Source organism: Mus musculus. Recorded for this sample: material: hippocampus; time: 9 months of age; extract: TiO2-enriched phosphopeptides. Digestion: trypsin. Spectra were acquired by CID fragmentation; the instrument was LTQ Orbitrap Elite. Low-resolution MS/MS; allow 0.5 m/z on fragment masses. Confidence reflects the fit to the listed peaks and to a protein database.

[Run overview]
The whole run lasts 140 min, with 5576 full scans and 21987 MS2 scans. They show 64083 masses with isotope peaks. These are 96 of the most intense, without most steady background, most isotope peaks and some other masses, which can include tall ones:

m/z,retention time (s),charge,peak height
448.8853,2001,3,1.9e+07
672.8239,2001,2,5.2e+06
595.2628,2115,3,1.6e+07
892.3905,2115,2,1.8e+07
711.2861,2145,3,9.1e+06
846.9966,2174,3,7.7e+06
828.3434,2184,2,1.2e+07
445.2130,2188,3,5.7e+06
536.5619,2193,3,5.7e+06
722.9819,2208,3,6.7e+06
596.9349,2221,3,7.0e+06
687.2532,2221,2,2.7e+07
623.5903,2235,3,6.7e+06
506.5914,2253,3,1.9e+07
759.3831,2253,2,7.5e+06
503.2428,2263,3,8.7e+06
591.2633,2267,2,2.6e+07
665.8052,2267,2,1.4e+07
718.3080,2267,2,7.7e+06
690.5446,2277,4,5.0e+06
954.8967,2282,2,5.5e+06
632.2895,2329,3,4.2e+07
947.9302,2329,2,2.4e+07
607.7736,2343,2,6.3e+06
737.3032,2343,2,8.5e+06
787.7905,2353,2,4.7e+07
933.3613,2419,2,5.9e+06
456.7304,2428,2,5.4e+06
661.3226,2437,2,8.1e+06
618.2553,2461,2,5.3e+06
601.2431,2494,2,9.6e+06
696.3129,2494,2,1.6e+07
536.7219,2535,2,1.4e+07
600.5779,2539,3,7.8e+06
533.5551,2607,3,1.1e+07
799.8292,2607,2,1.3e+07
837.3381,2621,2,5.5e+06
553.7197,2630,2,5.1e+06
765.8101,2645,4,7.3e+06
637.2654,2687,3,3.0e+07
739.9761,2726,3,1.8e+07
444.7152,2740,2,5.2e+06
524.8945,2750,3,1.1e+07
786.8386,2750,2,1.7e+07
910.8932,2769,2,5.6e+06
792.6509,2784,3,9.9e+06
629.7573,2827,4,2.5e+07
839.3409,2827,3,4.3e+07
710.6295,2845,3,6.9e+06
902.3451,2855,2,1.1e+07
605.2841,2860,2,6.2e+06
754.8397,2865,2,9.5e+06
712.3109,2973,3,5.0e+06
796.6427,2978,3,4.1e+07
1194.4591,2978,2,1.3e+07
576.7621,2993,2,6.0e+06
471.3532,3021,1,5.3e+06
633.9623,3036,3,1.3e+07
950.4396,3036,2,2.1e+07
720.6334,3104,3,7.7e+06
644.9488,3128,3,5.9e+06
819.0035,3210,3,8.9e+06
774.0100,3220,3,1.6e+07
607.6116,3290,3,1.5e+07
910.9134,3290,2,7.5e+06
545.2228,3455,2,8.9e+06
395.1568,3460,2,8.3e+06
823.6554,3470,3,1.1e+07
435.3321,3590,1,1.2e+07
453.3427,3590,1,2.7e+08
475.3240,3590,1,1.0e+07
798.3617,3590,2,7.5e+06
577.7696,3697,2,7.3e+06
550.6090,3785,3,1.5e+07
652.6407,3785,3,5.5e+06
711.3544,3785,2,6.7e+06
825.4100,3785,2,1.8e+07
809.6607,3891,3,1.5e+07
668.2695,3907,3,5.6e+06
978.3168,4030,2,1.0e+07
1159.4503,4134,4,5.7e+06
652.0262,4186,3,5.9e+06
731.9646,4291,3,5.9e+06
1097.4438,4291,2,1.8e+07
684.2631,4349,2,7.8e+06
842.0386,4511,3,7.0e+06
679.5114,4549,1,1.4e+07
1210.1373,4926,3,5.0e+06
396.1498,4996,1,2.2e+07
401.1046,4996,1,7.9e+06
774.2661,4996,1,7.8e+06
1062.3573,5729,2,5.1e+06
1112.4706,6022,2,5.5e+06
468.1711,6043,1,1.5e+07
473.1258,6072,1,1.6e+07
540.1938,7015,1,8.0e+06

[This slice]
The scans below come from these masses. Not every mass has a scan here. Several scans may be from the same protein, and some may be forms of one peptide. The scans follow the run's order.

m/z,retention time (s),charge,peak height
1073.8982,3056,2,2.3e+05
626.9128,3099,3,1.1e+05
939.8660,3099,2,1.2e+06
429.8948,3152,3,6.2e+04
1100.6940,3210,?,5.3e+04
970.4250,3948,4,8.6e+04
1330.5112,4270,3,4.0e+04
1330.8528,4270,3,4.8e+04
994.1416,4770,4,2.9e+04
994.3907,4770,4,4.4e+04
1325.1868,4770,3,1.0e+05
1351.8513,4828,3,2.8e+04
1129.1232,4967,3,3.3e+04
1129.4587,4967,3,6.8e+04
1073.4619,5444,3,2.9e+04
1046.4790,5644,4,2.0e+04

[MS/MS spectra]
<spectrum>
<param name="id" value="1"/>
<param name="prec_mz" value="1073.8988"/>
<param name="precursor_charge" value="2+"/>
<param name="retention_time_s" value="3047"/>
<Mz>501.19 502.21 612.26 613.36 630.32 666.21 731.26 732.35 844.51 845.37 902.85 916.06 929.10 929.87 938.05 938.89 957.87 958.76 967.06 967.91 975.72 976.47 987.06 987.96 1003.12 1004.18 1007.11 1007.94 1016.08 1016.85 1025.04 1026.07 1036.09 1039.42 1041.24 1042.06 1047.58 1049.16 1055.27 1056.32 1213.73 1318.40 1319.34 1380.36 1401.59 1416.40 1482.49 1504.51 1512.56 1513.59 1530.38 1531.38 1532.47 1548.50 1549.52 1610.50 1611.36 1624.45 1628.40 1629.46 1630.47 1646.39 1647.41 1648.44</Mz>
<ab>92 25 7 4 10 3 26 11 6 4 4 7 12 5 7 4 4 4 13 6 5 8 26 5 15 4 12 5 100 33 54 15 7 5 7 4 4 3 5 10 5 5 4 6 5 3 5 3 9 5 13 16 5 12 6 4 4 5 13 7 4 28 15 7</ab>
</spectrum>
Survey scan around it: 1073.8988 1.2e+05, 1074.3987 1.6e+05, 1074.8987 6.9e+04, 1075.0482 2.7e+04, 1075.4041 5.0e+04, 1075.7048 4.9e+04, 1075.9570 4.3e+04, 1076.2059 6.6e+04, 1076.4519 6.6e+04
Potential peptides:
#1 SSPAYC[Carbamidomethyl]TS[Phospho]SS[Phospho]DITEPEQK - very low, 30%
#2 SSPAYC[Carbamidomethyl]TS[Phospho]S[Phospho]SDITEPEQK - very low, 20%
#3 SSPAYC[Carbamidomethyl]TSS[Phospho]S[Phospho]DITEPEQK - very low, 10%
#4 SSPAY[Phospho]C[Carbamidomethyl]TSSS[Phospho]DITEPEQK - very low, 5%
The fragments leave the site open.
Source protein: SynGAP alpha2 isoform (Syngap1, A0A2S1B6B8), if the peptide is right
Annotated peaks, assuming the first: y4 at 501.19 | y4 M+1 at 502.21 | y5-H2O at 612.26 | y5 at 630.32 | b6 at 666.21 | y6 at 731.26 | y6 M+1 at 732.35 | y7 at 844.51 | y7 M+1 at 845.37 | y14++ at 902.85 | y16++ at 987.06 | b9-H2O at 1003.12 | b9-H2O M+1 at 1004.18 | prec-H3PO4++ at 1025.04 | b12-H3PO4 at 1318.40 | b12-H3PO4 M+1 at 1319.34 | y11 at 1380.36 | b12 at 1416.40 | b14-H3PO4 at 1548.50 | b14-H3PO4 M+1 at 1549.52 | y13-NH3 at 1624.45 | b14-H2O at 1628.40 | b14-H2O M+1 at 1629.46 | b14 at 1646.39 | b14 M+1 at 1647.41

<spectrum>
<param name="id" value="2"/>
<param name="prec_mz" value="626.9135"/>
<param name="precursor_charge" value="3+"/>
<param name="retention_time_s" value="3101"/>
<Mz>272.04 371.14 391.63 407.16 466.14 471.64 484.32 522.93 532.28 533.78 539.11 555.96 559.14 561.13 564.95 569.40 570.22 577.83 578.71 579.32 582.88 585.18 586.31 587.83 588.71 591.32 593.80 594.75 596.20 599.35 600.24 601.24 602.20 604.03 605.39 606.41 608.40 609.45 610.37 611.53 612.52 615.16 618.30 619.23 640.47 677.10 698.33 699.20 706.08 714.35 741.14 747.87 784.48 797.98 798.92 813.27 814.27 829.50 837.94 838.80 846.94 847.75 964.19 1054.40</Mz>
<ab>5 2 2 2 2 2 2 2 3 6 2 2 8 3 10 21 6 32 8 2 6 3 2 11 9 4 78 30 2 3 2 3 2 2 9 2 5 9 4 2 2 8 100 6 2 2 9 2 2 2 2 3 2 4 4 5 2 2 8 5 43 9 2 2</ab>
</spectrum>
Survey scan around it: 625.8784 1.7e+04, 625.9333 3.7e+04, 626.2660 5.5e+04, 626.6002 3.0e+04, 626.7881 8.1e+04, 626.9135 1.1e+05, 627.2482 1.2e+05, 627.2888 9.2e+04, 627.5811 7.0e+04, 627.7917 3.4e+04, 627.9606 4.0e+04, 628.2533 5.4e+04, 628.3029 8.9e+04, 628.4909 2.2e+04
Potential peptides:
#1 SVPTVDS[Phospho]GNEDDDSSFK - very high, 98%
Source protein: Eukaryotic translation initiation factor 5B (Eif5b, Q05D44)
Annotated peaks: b5-H2O at 466.14 | b10++ at 533.78 | b11++ at 591.32 | prec-H3PO4+++ at 593.80 | b6 at 599.35 | y6 or y12++ at 698.33 | y13++ at 747.87 | y15-H3PO4++ at 797.98 | y7 at 813.27 | y7 M+1 at 814.27 | y15++ at 846.94

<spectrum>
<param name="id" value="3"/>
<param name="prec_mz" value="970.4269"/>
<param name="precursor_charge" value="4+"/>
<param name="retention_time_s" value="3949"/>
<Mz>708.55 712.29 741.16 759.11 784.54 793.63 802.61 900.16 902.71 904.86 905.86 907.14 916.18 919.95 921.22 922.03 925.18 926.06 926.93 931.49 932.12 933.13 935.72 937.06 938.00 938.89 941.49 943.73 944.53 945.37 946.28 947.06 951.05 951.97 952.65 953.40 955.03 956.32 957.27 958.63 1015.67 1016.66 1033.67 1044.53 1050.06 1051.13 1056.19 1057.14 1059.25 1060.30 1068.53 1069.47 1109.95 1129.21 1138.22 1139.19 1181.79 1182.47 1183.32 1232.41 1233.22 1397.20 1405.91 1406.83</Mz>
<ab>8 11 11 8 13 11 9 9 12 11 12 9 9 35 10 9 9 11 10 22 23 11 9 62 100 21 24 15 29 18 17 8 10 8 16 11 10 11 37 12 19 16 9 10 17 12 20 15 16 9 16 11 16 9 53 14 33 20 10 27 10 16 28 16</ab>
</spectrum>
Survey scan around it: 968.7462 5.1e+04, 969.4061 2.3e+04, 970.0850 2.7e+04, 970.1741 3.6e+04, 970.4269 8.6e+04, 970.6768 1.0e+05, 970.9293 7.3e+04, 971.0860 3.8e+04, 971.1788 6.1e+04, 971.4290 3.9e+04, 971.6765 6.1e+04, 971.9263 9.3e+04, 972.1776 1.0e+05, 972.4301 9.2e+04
Potential peptides:
#1 GEHSSTLPASTPSYTSGTSPTSLSSLEEDSDSS[Phospho]PSRR at M+1 - very low, 30%
#2 GEHSSTLPASTPSYTSGTS[Phospho]PTSLSSLEEDSDSSPSRR at M+1 - very low, 10%
#3 GEHSSTLPASTPSYTSGTSPTSLSSLEEDSDSSPS[Phospho]RR at M+1 - very low, 5%
#4 GEHSSTLPASTPSYTSGTSPTSLSSLEEDSDS[Phospho]SPSRR at M+1 - very low, 5%
The fragments leave the site open.
Source protein: Protein bassoon (Bsn, O88737), if the peptide is right
Annotated peaks, assuming the first: b14++ at 708.55 | b7 at 712.29 | b15++ or y21+++ at 759.11 | b16++ at 802.61 | b19++ at 925.18 | y8-H2O at 953.40 | y18++ at 1015.67 | y19++ at 1059.25 | b11 at 1068.53 | b11 M+1 at 1069.47 | y21++ at 1138.22 | y22++ at 1181.79 | y26++ at 1405.91

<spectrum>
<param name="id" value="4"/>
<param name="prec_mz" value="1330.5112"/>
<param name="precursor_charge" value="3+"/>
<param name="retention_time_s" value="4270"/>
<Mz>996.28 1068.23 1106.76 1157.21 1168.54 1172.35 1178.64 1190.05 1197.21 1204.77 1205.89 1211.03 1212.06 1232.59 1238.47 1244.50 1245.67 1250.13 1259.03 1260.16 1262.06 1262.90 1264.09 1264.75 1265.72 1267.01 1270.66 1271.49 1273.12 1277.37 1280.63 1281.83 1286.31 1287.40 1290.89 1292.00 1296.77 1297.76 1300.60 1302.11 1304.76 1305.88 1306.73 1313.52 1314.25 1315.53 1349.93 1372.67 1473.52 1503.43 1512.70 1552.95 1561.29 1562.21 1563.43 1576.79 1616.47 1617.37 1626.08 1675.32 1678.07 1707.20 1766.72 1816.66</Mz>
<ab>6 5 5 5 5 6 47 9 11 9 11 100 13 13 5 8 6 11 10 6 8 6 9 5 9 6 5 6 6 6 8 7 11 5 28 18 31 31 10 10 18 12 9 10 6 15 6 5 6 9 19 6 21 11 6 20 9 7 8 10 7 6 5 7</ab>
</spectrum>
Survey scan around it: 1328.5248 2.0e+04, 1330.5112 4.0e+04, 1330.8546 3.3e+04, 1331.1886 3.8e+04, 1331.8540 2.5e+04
Potential peptides:
#1 EETPPSVEPEEEEDTEDAGLDDWEAM[Oxidation]AS[Phospho]DEEREK - low, 55%
#2 EETPPSVEPEEEEDT[Phospho]EDAGLDDWEAM[Oxidation]ASDEEREK - very low, 25%
The fragments leave the site open.
Source protein: Eukaryotic translation initiation factor 5B (Eif5b, Q05D44), if the peptide is right
Annotated peaks, assuming the first: y9-H2O at 1172.35 | y30+++ at 1178.64 | y20++ at 1197.21 | y31+++ at 1211.03 | y10-NH3 or y32+++ at 1244.50 | b23++ at 1300.60 | y25++ at 1512.70 | y26++ at 1561.29 | y12 or y27-H3PO4++ at 1576.79 | y27++ or y28-H3PO4++ at 1626.08 | y28++ at 1675.32 | y31-H3PO4++ at 1766.72

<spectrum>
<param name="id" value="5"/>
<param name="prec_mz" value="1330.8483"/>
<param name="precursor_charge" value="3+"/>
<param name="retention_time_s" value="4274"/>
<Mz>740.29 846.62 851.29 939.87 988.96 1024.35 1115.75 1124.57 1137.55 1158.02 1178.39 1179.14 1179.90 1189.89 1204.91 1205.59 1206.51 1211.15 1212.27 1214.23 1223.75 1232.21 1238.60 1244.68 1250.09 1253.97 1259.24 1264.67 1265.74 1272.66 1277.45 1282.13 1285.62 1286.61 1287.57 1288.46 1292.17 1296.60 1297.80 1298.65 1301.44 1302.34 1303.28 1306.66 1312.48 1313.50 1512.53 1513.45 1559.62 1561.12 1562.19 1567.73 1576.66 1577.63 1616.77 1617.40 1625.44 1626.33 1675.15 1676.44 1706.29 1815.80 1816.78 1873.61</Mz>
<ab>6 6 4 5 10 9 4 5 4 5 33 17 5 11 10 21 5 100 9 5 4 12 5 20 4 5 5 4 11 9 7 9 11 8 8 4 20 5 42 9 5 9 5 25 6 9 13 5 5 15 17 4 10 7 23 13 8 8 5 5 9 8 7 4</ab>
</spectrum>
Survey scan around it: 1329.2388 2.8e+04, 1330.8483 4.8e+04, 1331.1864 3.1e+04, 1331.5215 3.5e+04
Potential peptides:
#1 EETPPSVEPEEEEDTEDAGLDDWEAM[Oxidation]AS[Phospho]DEEREK at M+1 - high, 85%
Source protein: Eukaryotic translation initiation factor 5B (Eif5b, Q05D44)
Annotated peaks: b7 at 740.29 | b8-H2O at 851.29 | y16-H3PO4++ at 939.87 | y16++ at 988.96 | y17++ at 1024.35 | y19-H2O++ at 1137.55 | y31-H3PO4+++ or y30+++ at 1178.39 | y21-H3PO4++ at 1205.59 | y31+++ at 1211.15 | y32+++ at 1244.68 | prec-H3PO4+++ at 1297.80 | y25++ at 1512.53 | y12-NH3 at 1559.62 | y26++ at 1561.12 | y12 at 1576.66 | y12 M+1 at 1577.63 | y27-H2O++ at 1616.77 | y28++ at 1675.15 | b30-H2O++ at 1706.29 | y31++ at 1815.80 | b33-H3PO4++ at 1873.61

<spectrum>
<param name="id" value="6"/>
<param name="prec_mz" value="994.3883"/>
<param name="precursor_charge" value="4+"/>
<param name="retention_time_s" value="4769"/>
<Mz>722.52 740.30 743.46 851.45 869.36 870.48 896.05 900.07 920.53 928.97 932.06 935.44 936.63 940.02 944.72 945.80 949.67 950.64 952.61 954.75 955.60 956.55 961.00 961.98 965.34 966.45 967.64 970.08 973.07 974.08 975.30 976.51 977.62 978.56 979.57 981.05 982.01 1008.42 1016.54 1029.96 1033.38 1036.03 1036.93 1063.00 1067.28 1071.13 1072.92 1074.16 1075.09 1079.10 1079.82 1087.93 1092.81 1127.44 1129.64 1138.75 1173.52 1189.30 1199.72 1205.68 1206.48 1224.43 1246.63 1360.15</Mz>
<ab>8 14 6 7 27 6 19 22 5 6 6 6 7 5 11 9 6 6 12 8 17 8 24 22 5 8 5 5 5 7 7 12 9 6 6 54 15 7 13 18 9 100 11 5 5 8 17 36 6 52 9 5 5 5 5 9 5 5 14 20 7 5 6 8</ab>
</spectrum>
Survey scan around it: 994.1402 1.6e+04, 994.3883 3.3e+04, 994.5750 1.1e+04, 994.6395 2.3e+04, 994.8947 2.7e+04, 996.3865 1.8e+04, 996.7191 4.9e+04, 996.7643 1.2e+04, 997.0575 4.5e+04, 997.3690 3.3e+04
Potential peptides:
#1 EETPPSVEPEEEEDTEDAGLDDWEAMAS[Phospho]DEEREK at M+1 - high, 90%
Source protein: Eukaryotic translation initiation factor 5B (Eif5b, Q05D44)
Annotated peaks: b7 at 740.30 | b8-H2O at 851.45 | b8 at 869.36 | b8 M+1 at 870.48 | y14++ at 896.05 | y15++ at 952.61 | b9 at 966.45 | y16++ at 981.05 | y17++ at 1016.54 | b19++ or y26+++ at 1036.03 | y18++ at 1074.16 | y27+++ at 1079.10 | y19++ at 1138.75 | y31+++ at 1205.68 | b11 at 1224.43 | y21++ at 1246.63

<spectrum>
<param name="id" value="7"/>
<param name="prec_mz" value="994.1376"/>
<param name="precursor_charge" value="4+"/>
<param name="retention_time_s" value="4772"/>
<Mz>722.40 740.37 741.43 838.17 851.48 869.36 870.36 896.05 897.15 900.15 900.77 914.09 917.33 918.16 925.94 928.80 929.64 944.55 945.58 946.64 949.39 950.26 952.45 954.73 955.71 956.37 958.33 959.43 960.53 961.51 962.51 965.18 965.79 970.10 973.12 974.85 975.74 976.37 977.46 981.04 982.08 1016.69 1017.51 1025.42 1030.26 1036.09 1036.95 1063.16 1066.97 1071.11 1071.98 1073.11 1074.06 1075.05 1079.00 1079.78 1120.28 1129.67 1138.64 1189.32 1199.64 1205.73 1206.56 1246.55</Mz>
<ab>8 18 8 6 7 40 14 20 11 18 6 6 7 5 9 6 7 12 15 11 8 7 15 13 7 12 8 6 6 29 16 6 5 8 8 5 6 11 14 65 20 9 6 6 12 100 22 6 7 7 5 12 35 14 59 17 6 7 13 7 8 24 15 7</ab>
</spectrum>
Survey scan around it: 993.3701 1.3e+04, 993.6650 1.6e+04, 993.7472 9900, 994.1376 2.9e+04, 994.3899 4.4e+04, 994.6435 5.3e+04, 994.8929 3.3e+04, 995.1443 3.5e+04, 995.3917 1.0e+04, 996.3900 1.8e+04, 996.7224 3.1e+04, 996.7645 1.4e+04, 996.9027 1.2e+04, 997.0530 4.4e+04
Potential peptides:
#1 EETPPSVEPEEEEDTEDAGLDDWEAMAS[Phospho]DEEREK - high, 90%
Source protein: Eukaryotic translation initiation factor 5B (Eif5b, Q05D44)
Annotated peaks: b7-H2O at 722.40 | b7 at 740.37 | b7 M+1 at 741.43 | b8 at 869.36 | b8 M+1 at 870.36 | y14++ at 896.05 | y8-H3PO4 at 945.58 | y15++ at 952.45 | prec-H3PO4++++ at 970.10 | y16++ at 981.04 | y17++ at 1016.69 | b19++ at 1036.09 | y18++ at 1074.06 | y27+++ at 1079.00 | y19++ at 1138.64 | y31+++ at 1205.73 | y21++ at 1246.55

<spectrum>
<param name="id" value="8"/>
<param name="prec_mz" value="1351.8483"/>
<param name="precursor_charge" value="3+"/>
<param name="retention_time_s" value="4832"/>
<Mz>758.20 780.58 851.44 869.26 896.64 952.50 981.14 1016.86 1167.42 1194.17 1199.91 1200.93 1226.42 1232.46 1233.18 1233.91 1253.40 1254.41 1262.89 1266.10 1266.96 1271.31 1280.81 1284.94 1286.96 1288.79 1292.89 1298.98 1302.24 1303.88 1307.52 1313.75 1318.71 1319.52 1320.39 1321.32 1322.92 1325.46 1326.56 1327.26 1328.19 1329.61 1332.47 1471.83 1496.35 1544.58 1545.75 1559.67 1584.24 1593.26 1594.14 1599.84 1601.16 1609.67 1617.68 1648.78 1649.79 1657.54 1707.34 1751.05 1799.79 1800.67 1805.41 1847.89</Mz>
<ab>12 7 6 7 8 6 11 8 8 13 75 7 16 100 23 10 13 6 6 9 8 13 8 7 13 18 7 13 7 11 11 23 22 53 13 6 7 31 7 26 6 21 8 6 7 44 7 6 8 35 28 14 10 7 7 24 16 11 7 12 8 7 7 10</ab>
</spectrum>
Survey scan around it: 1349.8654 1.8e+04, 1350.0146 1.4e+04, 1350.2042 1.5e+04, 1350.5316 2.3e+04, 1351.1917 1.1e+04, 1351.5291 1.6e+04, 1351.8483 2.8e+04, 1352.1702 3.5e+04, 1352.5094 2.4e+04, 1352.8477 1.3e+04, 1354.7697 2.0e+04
Potential peptides:
#1 EET[Phospho]PPSVEPEEEEDTEDAGLDDWEAMAS[Phospho]DEEREK - very low, 20%
#2 EETPPSVEPEEEEDT[Phospho]EDAGLDDWEAMAS[Phospho]DEEREK - very low, 20%
#3 EETPPS[Phospho]VEPEEEEDTEDAGLDDWEAMAS[Phospho]DEEREK - very low, 15%
The fragments leave the site open.
Source protein: Eukaryotic translation initiation factor 5B (Eif5b, Q05D44), if the peptide is right
Annotated peaks, assuming the first: b8-H3PO4 at 851.44 | y15++ at 952.50 | y16++ at 981.14 | y32+++ at 1266.10 | prec-H3PO4+++ at 1319.52 | y27++ at 1617.68 | y13-H2O at 1657.54

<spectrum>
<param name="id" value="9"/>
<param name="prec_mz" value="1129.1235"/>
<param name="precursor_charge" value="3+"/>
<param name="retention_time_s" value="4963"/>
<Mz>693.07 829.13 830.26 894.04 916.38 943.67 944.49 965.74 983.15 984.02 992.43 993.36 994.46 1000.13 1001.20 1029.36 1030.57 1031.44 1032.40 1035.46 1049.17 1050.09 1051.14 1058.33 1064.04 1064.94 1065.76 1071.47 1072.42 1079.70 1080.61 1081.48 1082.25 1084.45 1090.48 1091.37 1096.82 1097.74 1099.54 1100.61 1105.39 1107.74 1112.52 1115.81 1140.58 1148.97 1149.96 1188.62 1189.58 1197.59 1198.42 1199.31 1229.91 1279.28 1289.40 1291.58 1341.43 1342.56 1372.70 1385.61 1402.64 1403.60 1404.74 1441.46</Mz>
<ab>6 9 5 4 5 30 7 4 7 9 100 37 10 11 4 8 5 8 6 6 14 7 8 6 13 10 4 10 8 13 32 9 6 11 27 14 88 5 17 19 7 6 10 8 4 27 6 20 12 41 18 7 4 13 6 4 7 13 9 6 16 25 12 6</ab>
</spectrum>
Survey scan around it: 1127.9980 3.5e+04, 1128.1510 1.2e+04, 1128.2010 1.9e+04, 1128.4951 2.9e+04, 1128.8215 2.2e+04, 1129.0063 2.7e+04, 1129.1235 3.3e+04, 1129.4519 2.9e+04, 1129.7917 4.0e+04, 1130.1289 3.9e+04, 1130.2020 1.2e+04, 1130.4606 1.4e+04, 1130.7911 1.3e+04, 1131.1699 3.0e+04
Potential peptides:
#1 HFTEQWYPVTLPTGS[Phospho]GGSGGMGSGGGGGSGGGS[Phospho]GGK - very low, 15%
#2 HFTEQWYPVTLPTGS[Phospho]GGSGGMGSGGGGGS[Phospho]GGGSGGK - very low, 10%
#3 HFTEQWYPVTLPTGSGGS[Phospho]GGMGSGGGGGSGGGS[Phospho]GGK - very low, 10%
#4 HFTEQWYPVTLPTGSGGSGGMGSGGGGGS[Phospho]GGGS[Phospho]GGK - very low, 10%
The fragments leave the site open.
Source protein: SynGAP alpha2 isoform (Syngap1, A0A2S1B6B8), if the peptide is right
Annotated peaks, assuming the first: y24++ or y25-H3PO4++ at 943.67 | b7 or y25++ at 992.43 | y26-H3PO4++ at 1000.13 | y26++ at 1049.17 | y14 at 1058.33 | b8-H2O at 1071.47 | b8-H2O M+1 at 1072.42 | y27-H2O++ at 1090.48 | prec-H3PO4+++ at 1096.82 | y27++ at 1099.54 | b22-H3PO4++ at 1115.81 | y28++ at 1148.97 | b9 at 1188.62 | b9 M+1 at 1189.58 | y29++ at 1197.59 | y30++ at 1279.28 | b11 at 1402.64

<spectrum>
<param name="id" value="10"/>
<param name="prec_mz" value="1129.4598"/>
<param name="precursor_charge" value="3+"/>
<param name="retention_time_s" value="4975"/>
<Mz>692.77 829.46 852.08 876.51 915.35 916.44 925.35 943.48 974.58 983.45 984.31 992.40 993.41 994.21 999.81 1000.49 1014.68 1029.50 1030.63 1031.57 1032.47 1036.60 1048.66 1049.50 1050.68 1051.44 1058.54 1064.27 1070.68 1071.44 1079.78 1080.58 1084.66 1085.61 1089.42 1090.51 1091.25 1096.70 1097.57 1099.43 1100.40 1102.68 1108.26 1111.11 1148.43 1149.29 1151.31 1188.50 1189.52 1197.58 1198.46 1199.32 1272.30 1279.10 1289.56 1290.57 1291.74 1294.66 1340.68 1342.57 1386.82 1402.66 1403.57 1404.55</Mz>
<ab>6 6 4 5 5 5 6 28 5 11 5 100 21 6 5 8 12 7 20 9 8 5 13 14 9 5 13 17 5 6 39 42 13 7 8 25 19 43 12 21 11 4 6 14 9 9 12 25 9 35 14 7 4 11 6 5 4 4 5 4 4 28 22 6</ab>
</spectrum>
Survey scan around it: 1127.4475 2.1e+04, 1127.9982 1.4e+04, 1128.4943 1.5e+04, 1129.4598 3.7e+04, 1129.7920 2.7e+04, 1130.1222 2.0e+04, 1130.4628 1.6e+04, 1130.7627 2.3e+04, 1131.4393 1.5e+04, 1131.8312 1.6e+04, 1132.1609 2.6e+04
Potential peptides:
#1 HFTEQWYPVTLPTGSGGSGGMGSGGGGGS[Phospho]GGGS[Phospho]GGK at M+1 - very low, 15%
#2 HFTEQWYPVTLPTGS[Phospho]GGSGGMGSGGGGGSGGGS[Phospho]GGK at M+1 - very low, 10%
#3 HFTEQWYPVTLPTGSGGSGGMGS[Phospho]GGGGGSGGGS[Phospho]GGK at M+1 - very low, 10%
#4 HFTEQWYPVTLPTGS[Phospho]GGSGGMGSGGGGGS[Phospho]GGGSGGK at M+1 - very low, 10%
The fragments leave the site open.
Source protein: SynGAP alpha2 isoform (Syngap1, A0A2S1B6B8), if the peptide is right
Annotated peaks, assuming the first: y25-H2O++ at 983.45 | b7 or y25++ at 992.40 | b20++ at 1030.63 | b8-H2O at 1071.44 | b8 at 1089.42 | y27-H2O++ at 1090.51 | prec-H3PO4+++ at 1096.70 | y27++ at 1099.43 | b9 at 1188.50 | b9 M+1 at 1189.52 | y29++ at 1197.58 | y30++ at 1279.10 | b10 at 1289.56 | b10 M+1 at 1290.57 | y18-H3PO4 at 1342.57 | b11 at 1402.66 | b11 M+1 at 1403.57

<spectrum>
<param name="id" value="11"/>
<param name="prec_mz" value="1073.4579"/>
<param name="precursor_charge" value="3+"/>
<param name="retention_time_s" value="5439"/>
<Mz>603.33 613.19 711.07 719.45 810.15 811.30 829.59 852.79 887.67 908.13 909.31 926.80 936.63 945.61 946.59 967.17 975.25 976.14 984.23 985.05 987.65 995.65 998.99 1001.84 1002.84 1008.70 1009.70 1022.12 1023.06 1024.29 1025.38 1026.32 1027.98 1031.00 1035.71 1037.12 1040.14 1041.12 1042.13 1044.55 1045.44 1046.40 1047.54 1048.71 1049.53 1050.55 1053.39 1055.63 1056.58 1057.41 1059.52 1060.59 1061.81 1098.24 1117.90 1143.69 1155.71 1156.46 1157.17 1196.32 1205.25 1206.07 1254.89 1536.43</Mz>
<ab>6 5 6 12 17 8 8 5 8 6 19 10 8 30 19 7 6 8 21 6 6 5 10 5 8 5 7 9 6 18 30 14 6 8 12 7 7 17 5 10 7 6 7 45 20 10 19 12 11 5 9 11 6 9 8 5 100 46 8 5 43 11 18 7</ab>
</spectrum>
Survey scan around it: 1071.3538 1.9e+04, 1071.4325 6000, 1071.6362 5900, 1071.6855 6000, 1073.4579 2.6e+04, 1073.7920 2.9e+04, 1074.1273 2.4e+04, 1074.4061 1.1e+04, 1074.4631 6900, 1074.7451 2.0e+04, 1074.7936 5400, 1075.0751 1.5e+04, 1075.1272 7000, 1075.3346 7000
Potential peptides:
#1 [Gln->pyro-Glu]-QDS[Phospho]DSDVVDVEDTEQDFIGEDHPVVIPR - low, 50%
#2 [Gln->pyro-Glu]-QDSDS[Phospho]DVVDVEDTEQDFIGEDHPVVIPR - very low, 35%
The fragments leave the site open.
Source protein: Calmodulin-regulated spectrin-associated protein 1 (Camsap1, A2AHC3)
Annotated peaks, assuming the first: b6-H3PO4 at 613.19 | b6 at 711.07 | b7 at 810.15 | b8 at 909.31 | y16++ at 926.80 | b17-H3PO4++ at 945.61 | y17++ at 984.23 | b18-H3PO4++ at 1001.84 | b9 at 1024.29 | b10-H3PO4 at 1025.38 | b10-H3PO4 M+1 at 1026.32 | prec-H3PO4+++ at 1041.12 | y9-NH3 at 1044.55 | y9-NH3 M+1 at 1045.44 | y18++ at 1048.71 | y19++ at 1098.24 | y20++ at 1155.71 | y21++ at 1205.25 | y22++ at 1254.89

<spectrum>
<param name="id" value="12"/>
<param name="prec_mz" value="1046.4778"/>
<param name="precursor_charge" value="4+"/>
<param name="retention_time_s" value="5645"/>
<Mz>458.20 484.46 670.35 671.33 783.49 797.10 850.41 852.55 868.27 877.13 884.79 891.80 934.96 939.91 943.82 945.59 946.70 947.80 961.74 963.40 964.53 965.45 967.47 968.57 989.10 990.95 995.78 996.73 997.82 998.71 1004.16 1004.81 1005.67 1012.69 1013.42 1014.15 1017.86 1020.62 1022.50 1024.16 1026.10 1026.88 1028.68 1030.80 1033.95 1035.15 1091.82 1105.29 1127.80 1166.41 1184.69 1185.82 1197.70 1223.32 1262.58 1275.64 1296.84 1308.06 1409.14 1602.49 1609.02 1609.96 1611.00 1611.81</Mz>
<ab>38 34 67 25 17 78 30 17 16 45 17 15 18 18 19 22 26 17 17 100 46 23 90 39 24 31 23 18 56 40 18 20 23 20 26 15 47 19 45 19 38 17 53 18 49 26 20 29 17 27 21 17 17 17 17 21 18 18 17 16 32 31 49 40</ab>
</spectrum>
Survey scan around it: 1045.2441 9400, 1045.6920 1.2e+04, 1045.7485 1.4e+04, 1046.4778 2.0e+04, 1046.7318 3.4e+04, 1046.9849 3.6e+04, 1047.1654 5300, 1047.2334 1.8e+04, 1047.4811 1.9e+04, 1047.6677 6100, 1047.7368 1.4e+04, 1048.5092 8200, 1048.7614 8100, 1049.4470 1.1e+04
Potential peptides:
#1 QILPTPSLIPT[Phospho]IQEEEDSDEDC[Carbamidomethyl]PQGSQQPSLPDPVSR - very low, 35%
#2 QILPTPSLIPTIQEEEDS[Phospho]DEDC[Carbamidomethyl]PQGSQQPSLPDPVSR - very low, 30%
#3 QILPT[Phospho]PSLIPTIQEEEDSDEDC[Carbamidomethyl]PQGSQQPSLPDPVSR - very low, 10%
#4 QILPTPS[Phospho]LIPTIQEEEDSDEDC[Carbamidomethyl]PQGSQQPSLPDPVSR - very low, 5%
The fragments leave the site open.
Source protein: Protein FAM13C (Fam13c, Q9DBR2)
Annotated peaks, assuming the first: y4 at 458.20 | y9++ at 484.46 | y6 at 670.35 | y6 M+1 at 671.33 | y7 at 783.49 | y15++ at 797.10 | b8 at 850.41 | y16++ at 877.13 | b9-H2O at 945.59 | b9 at 963.40 | b9 M+1 at 964.53 | y9 at 967.47 | y9 M+1 at 968.57 | b28++ at 1609.02 | y28++ at 1611.00

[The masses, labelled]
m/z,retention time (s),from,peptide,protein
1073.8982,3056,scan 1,SSPAYC[Carbamidomethyl]TS[Phospho]SS[Phospho]DITEPEQK (only a guess),"Syngap1, if the peptide is right"
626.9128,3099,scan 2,SVPTVDS[Phospho]GNEDDDSSFK,Eif5b
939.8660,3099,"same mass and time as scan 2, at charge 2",SVPTVDS[Phospho]GNEDDDSSFK,Eif5b
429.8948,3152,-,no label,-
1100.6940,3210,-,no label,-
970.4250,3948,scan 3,GEHSSTLPASTPSYTSGTSPTSLSSLEEDSDSS[Phospho]PSRR at M+1 (only a guess),"Bsn, if the peptide is right"
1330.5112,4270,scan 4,EETPPSVEPEEEEDTEDAGLDDWEAM[Oxidation]AS[Phospho]DEEREK (uncertain),"Eif5b, if the peptide is right"
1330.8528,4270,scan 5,EETPPSVEPEEEEDTEDAGLDDWEAM[Oxidation]AS[Phospho]DEEREK at M+1,Eif5b
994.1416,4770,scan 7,EETPPSVEPEEEEDTEDAGLDDWEAMAS[Phospho]DEEREK,Eif5b
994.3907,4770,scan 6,EETPPSVEPEEEEDTEDAGLDDWEAMAS[Phospho]DEEREK at M+1,Eif5b
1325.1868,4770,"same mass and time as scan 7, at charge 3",EETPPSVEPEEEEDTEDAGLDDWEAMAS[Phospho]DEEREK,Eif5b
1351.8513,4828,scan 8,EET[Phospho]PPSVEPEEEEDTEDAGLDDWEAMAS[Phospho]DEEREK (only a guess),"Eif5b, if the peptide is right"
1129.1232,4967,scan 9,HFTEQWYPVTLPTGS[Phospho]GGSGGMGSGGGGGSGGGS[Phospho]GGK (only a guess),"Syngap1, if the peptide is right"
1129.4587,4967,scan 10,HFTEQWYPVTLPTGSGGSGGMGSGGGGGS[Phospho]GGGS[Phospho]GGK at M+1 (only a guess),"Syngap1, if the peptide is right"
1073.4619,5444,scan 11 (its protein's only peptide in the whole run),[Gln->pyro-Glu]-QDS[Phospho]DSDVVDVEDTEQDFIGEDHPVVIPR (site uncertain),Camsap1 (rests on one peptide)
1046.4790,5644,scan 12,QILPTPSLIPT[Phospho]IQEEEDSDEDC[Carbamidomethyl]PQGSQQPSLPDPVSR (site uncertain),Fam13c

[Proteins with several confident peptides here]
- Scans 2, 5, 6 and 7: 2 peptides of Eukaryotic translation initiation factor 5B (Eif5b, Q05D44). These scans cover residues 209-225 and 483-516 of its 1216 residues. Scans 4 and 8 may belong here too.